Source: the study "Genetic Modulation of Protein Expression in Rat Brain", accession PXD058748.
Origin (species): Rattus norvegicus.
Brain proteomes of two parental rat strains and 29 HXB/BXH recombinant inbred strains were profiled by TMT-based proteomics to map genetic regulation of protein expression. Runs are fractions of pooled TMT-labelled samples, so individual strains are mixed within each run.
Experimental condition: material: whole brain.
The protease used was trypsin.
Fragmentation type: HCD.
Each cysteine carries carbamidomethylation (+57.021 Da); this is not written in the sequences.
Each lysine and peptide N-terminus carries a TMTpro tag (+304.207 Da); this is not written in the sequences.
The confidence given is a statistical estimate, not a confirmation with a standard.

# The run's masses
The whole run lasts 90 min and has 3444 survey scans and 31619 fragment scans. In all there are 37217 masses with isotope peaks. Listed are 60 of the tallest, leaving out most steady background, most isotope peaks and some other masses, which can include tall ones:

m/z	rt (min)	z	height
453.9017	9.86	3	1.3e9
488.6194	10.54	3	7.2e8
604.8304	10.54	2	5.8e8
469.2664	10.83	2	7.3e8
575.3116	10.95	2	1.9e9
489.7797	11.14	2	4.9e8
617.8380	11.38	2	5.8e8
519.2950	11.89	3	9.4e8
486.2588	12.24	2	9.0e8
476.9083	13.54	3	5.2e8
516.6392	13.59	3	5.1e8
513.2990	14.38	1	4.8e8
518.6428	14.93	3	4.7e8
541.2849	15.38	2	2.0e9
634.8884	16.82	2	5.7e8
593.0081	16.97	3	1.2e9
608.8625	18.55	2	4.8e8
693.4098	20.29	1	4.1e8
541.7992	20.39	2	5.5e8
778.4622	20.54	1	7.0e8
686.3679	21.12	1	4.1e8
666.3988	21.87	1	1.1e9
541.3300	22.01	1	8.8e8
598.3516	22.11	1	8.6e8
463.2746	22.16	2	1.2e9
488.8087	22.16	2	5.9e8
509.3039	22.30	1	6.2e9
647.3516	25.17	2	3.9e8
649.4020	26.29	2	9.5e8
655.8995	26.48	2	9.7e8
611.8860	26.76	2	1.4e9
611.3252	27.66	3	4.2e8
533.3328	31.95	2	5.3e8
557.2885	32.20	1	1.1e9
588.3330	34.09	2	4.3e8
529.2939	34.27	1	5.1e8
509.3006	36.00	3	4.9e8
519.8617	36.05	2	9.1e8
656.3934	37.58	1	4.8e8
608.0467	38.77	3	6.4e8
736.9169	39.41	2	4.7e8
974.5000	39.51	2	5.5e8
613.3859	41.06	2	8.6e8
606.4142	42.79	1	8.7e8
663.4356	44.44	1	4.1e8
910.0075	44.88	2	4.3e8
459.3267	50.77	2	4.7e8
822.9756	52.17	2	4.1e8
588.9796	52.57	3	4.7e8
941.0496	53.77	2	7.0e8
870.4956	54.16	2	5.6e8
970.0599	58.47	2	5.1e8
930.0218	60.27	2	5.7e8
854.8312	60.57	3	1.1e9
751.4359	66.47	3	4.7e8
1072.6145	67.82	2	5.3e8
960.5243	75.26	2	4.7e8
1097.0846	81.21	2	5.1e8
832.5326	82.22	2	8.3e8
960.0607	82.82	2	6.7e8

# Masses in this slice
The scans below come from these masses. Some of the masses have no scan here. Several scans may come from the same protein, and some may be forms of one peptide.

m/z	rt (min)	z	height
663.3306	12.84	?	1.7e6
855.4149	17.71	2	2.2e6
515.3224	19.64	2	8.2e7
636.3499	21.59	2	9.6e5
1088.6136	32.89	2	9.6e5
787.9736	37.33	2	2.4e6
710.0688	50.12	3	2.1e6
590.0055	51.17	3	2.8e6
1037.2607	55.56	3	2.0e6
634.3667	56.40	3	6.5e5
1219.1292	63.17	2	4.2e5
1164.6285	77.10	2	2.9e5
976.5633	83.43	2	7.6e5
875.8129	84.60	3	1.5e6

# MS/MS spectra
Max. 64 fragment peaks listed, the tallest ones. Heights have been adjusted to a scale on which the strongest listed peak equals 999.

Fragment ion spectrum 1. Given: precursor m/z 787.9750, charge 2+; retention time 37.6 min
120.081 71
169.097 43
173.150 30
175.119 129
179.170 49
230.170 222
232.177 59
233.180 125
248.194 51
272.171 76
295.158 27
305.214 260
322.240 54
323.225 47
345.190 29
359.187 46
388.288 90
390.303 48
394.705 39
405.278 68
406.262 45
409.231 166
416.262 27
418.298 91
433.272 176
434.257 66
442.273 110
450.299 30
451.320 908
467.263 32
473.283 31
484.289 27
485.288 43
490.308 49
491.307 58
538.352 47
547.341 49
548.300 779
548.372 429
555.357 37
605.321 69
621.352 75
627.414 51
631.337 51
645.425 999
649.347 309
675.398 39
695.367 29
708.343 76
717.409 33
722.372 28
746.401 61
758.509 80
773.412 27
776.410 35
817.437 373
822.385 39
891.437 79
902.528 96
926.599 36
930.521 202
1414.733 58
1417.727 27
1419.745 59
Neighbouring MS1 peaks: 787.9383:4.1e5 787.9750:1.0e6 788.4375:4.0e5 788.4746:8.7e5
Marked peaks:
451.320: y1
548.372: y2
645.425: y3
758.509: y4
926.599: y6
433.272: b1
548.300: b2
649.347: b3
746.401: b4
817.437: b5
930.521: b6
627.414: y3-H2O
631.337: b3-H2O
405.278: a1
621.352: a3
902.528: a6
169.097: internal-PA
305.214: intact tag
Matches: {"QDTPALPPK": "near certain, 99%"}

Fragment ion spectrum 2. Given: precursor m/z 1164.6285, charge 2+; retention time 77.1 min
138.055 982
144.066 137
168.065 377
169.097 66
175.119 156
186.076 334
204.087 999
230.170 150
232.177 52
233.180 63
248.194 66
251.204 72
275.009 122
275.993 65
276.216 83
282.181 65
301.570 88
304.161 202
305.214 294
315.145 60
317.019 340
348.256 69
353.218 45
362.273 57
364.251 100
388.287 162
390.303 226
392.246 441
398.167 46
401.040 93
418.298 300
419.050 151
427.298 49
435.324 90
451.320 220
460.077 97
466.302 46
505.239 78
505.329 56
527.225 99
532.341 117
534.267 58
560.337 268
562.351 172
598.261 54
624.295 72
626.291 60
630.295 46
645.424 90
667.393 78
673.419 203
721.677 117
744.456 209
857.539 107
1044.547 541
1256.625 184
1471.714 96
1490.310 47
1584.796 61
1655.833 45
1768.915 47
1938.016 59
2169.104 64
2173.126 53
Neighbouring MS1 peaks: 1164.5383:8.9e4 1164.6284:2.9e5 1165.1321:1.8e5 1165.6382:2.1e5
Marked peaks:
175.119: y1
304.161: y2
1044.547: y8
1256.625: y10
1471.714: y12
1584.796: y13
1655.833: y14
1768.915: y15
392.246: b1
560.337: b3
673.419: b4
744.456: b5
857.539: b6
364.251: a1
532.341: a3
645.424: a4
282.181: internal-PAL
353.218: internal-PALA
466.302: internal-PALAI
527.225: internal-QPDW
626.291: internal-PDWQV
305.214: intact tag
Matches: {"SPALAISQPDWQVVVEER": "near certain, 99%"}

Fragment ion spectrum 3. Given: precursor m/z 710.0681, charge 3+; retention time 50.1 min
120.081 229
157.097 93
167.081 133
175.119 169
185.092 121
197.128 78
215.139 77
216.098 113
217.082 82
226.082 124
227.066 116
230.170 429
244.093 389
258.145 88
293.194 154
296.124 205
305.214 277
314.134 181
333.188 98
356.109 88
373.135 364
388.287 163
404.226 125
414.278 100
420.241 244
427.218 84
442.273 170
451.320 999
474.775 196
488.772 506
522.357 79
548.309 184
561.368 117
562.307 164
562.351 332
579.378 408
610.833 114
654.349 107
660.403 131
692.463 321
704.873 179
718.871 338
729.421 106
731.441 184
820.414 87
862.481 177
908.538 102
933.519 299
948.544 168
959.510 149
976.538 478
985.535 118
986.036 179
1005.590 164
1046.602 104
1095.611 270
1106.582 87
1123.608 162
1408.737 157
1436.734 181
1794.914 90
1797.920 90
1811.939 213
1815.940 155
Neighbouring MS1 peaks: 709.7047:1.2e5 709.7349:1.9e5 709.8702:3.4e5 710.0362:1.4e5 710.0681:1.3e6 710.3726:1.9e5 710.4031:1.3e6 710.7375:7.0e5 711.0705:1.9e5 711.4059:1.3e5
Marked peaks:
451.320: y1
579.378: y2
692.463: y3
908.538: y5
1005.590: y6
420.241: b1
976.538: b6
488.772: b6++
1123.608: b7
562.307: b7++
610.833: b8++
654.349: b9++
1436.734: b10
718.871: b10++
561.368: y2-H2O
562.351: y2-NH3
729.421: b4-NH3
959.510: b6-NH3
1106.582: b7-NH3
948.544: a6
1095.611: a7
1408.737: a10
157.097: internal-PS-CO
167.081: internal-PS-H2O
185.092: internal-PS
197.128: internal-LT-H2O
215.139: internal-LT
217.082: internal-SE
296.124: internal-PSE-H2O
314.134: internal-PSE
427.218: internal-PSEL
120.081: imm F
305.214: intact tag
Matches: {"DRGLTEFPSELQK": "near certain, 99%"}

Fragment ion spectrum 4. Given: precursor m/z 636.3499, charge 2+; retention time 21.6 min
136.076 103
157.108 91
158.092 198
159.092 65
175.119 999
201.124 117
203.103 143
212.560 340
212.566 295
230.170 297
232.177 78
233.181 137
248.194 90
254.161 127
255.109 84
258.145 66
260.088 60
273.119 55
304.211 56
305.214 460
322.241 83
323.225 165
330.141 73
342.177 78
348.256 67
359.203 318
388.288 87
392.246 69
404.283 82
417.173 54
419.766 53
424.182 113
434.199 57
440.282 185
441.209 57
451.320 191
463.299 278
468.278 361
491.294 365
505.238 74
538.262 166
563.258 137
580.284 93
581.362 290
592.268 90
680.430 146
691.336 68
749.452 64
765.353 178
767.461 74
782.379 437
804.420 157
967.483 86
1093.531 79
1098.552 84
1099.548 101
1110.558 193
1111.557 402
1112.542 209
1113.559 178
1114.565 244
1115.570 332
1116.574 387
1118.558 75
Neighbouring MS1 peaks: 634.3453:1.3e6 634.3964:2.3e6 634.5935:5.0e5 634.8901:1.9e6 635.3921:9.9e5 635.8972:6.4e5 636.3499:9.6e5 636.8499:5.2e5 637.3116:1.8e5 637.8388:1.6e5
Marked peaks:
175.119: y1
434.199: y4
505.238: y5
592.268: y6
691.336: y7
804.420: y8
468.278: b1
581.362: b2
680.430: b3
767.461: b4
157.108: y1-H2O
158.092: y1-NH3
273.119: y2-NH3
330.141: y3-NH3
417.173: y4-NH3
749.452: b4-H2O
440.282: a1
258.145: internal-VSA
260.088: internal-SGD
136.076: imm Y
305.214: intact tag
Matches: {"YIVSASGDR": "near certain, 99%"}

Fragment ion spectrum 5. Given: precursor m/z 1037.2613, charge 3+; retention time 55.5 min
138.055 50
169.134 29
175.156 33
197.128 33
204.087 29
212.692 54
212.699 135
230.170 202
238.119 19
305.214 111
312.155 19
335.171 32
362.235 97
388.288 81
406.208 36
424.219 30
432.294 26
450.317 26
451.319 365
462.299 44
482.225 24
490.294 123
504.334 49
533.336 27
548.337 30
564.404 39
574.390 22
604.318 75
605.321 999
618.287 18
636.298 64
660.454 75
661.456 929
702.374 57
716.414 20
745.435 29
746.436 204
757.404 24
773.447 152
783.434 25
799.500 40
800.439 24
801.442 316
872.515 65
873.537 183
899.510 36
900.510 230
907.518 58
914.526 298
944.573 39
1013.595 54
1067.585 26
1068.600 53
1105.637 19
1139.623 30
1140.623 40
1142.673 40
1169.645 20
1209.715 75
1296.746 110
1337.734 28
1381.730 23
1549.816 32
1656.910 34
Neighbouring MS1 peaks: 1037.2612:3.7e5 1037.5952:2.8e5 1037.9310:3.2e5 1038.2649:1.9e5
Marked peaks:
451.319: y1
564.404: y2
661.456: y3
873.537: y5
944.573: y6
1142.673: y8
1296.746: y10
1105.637: y16++
362.235: b1
490.294: b2
605.321: b3
702.374: b4
801.442: b5
900.510: b6
1068.600: b8
907.518: b12++
783.434: b5-H2O
462.299: a2
773.447: a5
872.515: a6
169.134: internal-PV-CO
197.128: internal-PV
312.155: internal-DPV
424.219: internal-PGPTA
482.225: internal-PTAPD
548.337: internal-KD
746.436: internal-PTKD
799.500: internal-PAPTK
914.526: internal-PAPTKD
305.214: intact tag
Matches: {"GQDPVVPAPTKDPGPTAPDPLK": "near certain, 98%"}

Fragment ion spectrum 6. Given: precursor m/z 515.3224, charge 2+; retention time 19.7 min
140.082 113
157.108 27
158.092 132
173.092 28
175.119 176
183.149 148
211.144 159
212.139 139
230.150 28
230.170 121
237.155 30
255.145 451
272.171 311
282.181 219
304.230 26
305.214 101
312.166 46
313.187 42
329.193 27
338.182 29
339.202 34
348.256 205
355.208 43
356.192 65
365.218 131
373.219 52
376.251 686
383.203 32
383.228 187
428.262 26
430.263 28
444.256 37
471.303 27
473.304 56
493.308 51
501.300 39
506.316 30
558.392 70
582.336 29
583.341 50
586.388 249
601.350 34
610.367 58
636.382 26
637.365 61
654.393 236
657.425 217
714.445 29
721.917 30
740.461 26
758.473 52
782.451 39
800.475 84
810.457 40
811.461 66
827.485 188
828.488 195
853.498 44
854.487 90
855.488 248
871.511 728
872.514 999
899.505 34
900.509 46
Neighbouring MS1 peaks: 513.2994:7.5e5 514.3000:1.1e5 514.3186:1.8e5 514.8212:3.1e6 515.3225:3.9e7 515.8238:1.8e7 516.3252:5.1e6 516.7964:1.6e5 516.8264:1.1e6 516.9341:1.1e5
Marked peaks:
175.119: y1
272.171: y2
373.219: y3
444.256: y4
654.393: y6
376.251: b1
473.304: b2
586.388: b3
657.425: b4
758.473: b5
157.108: y1-H2O
158.092: y1-NH3
255.145: y2-NH3
355.208: y3-H2O
356.192: y3-NH3
636.382: y6-H2O
637.365: y6-NH3
740.461: b5-H2O
348.256: a1
558.392: a3
506.316: p-H2O++
282.181: internal-PLA
383.228: internal-PLAT
305.214: intact tag
Matches: {"APLATPR": "near certain, 98%"}

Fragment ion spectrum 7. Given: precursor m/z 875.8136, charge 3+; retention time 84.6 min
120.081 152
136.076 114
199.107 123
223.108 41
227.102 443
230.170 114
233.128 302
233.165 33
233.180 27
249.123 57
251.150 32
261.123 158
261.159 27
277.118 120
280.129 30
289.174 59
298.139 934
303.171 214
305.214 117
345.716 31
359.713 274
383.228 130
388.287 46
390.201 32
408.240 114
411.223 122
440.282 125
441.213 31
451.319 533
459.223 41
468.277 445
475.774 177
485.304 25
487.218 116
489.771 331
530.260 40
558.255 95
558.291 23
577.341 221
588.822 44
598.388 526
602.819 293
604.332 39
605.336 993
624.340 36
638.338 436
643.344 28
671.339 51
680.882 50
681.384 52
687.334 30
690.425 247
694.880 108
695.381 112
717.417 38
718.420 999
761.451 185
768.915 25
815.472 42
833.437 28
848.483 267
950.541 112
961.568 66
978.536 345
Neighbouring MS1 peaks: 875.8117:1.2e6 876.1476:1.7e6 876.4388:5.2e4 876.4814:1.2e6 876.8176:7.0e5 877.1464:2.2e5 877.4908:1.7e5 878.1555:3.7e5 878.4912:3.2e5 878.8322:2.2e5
Marked peaks:
451.319: y1
598.388: y2
761.451: y3
848.483: y4
961.568: y5
468.277: b1
605.336: b2
303.171: b2++
718.420: b3
359.713: b3++
815.472: b4
408.240: b4++
978.536: b5
489.771: b5++
602.819: b7++
638.338: b8++
694.880: b9++
440.282: a1
577.341: a2
690.425: a3
950.541: a5
199.107: internal-PE-CO
227.102: internal-PE
233.128: internal-PY-CO
233.165: internal-IF-CO
249.123: internal-FE-CO
251.150: internal-HL
261.123: internal-PY
261.159: internal-IF
277.118: internal-FE
280.129: internal-PEA-H2O
298.139: internal-PEA
390.201: internal-IFE
411.223: internal-PEAI
487.218: internal-PYPE
558.255: internal-PYPEA
558.291: internal-PEAIF
671.339: internal-PYPEAI
687.334: internal-PEAIFE
120.081: imm F
136.076: imm Y
305.214: intact tag
695.381: b9++ M+1
Matches: {"YHLPYPEAIFEISYFK": "near certain, 99%"}

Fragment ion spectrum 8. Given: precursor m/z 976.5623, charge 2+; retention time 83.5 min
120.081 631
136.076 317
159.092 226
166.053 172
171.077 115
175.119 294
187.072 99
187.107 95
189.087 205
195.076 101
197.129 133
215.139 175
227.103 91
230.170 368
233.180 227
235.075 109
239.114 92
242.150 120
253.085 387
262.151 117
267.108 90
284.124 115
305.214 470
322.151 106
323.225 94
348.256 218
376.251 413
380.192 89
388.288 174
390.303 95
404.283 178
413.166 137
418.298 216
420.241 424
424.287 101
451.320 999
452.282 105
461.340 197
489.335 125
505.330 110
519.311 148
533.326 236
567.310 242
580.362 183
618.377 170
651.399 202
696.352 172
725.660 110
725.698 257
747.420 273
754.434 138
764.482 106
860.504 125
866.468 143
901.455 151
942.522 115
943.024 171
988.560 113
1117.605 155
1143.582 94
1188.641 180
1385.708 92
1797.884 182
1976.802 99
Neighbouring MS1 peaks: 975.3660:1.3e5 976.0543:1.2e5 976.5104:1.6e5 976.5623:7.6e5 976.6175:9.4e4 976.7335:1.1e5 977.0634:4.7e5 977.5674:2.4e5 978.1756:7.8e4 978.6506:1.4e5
Marked peaks:
451.320: y1
580.362: y2
651.399: y3
764.482: y4
376.251: b1
489.335: b2
618.377: b3
747.420: b4
860.504: b5
988.560: b6
1117.605: b7
1188.641: b8
348.256: a1
461.340: a2
305.214: intact tag
Matches: {"ALEELQEALAEK": "near certain, 99%"}

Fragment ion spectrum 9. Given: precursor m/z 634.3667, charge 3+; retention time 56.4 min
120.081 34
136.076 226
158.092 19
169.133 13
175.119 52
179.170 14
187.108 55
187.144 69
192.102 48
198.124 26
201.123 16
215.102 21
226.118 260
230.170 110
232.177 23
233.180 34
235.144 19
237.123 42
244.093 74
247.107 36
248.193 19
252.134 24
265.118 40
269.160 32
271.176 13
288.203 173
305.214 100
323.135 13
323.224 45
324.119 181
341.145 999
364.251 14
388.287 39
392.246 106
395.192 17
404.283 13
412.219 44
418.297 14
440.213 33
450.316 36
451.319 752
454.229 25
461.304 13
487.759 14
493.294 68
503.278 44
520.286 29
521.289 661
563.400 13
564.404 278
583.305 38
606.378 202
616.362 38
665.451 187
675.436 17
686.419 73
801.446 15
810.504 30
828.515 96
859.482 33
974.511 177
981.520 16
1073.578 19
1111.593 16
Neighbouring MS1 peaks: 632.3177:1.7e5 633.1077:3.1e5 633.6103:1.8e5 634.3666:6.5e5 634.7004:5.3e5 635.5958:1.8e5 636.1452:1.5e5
Marked peaks:
451.319: y1
564.404: y2
665.451: y3
828.515: y4
392.246: b1
521.289: b2
859.482: b5
974.511: b6
1073.578: b7
810.504: y4-H2O
503.278: b2-H2O
616.362: b3-H2O
364.251: a1
493.294: a2
606.378: a3
187.108: internal-DV-CO
198.124: internal-PQ-CO
215.102: internal-DV
226.118: internal-PQ
237.123: internal-YT-CO
244.093: internal-QD
247.107: internal-YT-H2O
265.118: internal-YT
341.145: internal-PQD
440.213: internal-PQDV
454.229: internal-LPQD
136.076: imm Y
305.214: intact tag
Matches: {"SELPQDVYTIK": "near certain, 99%"}

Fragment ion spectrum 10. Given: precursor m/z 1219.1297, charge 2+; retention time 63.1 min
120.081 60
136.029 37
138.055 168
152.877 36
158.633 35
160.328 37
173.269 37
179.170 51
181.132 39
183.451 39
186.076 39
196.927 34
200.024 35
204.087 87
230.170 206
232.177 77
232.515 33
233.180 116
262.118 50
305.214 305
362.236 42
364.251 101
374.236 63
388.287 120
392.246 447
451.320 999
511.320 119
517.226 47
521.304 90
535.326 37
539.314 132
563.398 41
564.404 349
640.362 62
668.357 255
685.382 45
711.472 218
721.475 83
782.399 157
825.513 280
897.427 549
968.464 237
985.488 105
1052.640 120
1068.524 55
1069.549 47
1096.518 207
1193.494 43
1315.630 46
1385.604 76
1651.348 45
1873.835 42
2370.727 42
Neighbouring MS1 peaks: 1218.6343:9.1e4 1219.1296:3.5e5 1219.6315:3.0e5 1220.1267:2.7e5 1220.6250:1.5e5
Marked peaks:
451.320: y1
564.404: y2
711.472: y3
825.513: y4
1052.640: y6
392.246: b1
539.314: b2
668.357: b3
782.399: b4
897.427: b5
968.464: b6
1096.518: b7
1385.604: b10
1873.835: b14
521.304: b2-H2O
364.251: a1
511.320: a2
640.362: a3
1068.524: a7
262.118: internal-NF
120.081: imm F
305.214: intact tag
Matches: {"SFENDAQSSDNINFLK": "near certain, 99%"}

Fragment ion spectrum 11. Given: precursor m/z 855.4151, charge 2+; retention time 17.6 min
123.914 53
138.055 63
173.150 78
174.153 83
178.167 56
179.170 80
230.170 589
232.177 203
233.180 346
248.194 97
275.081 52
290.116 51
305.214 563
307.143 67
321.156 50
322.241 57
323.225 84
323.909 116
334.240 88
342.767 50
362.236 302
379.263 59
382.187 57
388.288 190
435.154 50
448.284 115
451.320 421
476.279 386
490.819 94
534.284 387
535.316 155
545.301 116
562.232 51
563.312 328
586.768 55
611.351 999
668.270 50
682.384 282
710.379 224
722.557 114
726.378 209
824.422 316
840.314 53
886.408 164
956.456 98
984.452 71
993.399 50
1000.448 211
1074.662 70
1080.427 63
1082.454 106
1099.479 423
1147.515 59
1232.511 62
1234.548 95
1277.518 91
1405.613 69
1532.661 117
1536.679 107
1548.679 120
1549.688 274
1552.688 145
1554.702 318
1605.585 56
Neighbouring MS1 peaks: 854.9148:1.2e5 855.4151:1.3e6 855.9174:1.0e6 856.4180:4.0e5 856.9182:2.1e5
Marked peaks:
451.320: y1
611.351: y2
726.378: y3
886.408: y4
1000.448: y5
1147.515: y6
1234.548: y7
362.236: b1
476.279: b2
563.312: b3
710.379: b4
824.422: b5
984.452: b6
1099.479: b7
545.301: b3-H2O
1082.454: b7-NH3
334.240: a1
448.284: a2
535.316: a3
682.384: a4
956.456: a6
275.081: internal-NC
305.214: intact tag
Matches: {"GNSFNCDCK": "near certain, 99%"}

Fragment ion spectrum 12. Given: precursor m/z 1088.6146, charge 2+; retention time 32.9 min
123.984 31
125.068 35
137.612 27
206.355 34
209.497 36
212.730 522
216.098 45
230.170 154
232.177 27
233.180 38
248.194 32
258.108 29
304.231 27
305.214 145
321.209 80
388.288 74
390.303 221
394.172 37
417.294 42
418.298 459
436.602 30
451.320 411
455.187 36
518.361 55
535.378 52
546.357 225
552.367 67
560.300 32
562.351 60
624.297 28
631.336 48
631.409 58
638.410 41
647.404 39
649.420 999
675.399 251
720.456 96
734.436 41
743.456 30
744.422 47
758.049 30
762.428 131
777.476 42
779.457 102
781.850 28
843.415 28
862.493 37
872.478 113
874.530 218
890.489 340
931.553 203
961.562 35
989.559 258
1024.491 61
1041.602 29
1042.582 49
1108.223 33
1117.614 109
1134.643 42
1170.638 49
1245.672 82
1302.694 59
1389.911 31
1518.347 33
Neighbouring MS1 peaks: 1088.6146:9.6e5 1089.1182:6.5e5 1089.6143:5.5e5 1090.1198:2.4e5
Marked peaks:
451.320: y1
552.367: y2
649.420: y3
720.456: y4
777.476: y5
874.530: y6
931.553: y7
418.298: b1
546.357: b2
675.399: b3
762.428: b4
890.489: b5
989.559: b6
1117.614: b7
1245.672: b8
1302.694: b9
631.409: y3-H2O
1041.602: y8-H2O
1042.582: y8-NH3
1170.638: y9-NH3
744.422: b4-H2O
872.478: b5-H2O
390.303: a1
518.361: a2
647.404: a3
734.436: a4
862.493: a5
961.562: a6
216.098: internal-SQ
258.108: internal-QE
305.214: intact tag
Matches: {"LQESQVQQGPGAPTK": "near certain, 99%"}

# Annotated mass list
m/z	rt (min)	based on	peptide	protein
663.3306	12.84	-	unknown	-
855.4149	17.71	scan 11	GNSFNCDCK	Lgi1
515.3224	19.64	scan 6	APLATPR	Sirt2
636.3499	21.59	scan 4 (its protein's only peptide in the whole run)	YIVSASGDR	Fbxw11 (rests on one peptide)
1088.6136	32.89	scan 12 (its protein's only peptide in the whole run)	LQESQVQQGPGAPTK	Gle1 (rests on one peptide)
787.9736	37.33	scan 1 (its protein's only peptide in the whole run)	QDTPALPPK	Eps15l1 (rests on one peptide)
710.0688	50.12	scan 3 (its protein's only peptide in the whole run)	DRGLTEFPSELQK	Lrrc57 (rests on one peptide)
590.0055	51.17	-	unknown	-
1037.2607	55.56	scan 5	GQDPVVPAPTKDPGPTAPDPLK	Map6
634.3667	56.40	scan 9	SELPQDVYTIK	Ppp2r5d
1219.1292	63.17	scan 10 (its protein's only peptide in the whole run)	SFENDAQSSDNINFLK	Inppl1 (rests on one peptide)
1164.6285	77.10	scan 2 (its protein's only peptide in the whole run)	SPALAISQPDWQVVVEER	Telo2 (rests on one peptide)
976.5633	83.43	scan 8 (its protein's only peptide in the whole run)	ALEELQEALAEK	Hook1 (rests on one peptide)
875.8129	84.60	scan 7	YHLPYPEAIFEISYFK	Sirt2

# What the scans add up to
- Scans 6 and 7: 2 peptides of NAD-dependent protein deacetylase sirtuin-2 (Sirt2, Q5RJQ4). These scans cover residues 73-88 and 239-245 of its 350 residues.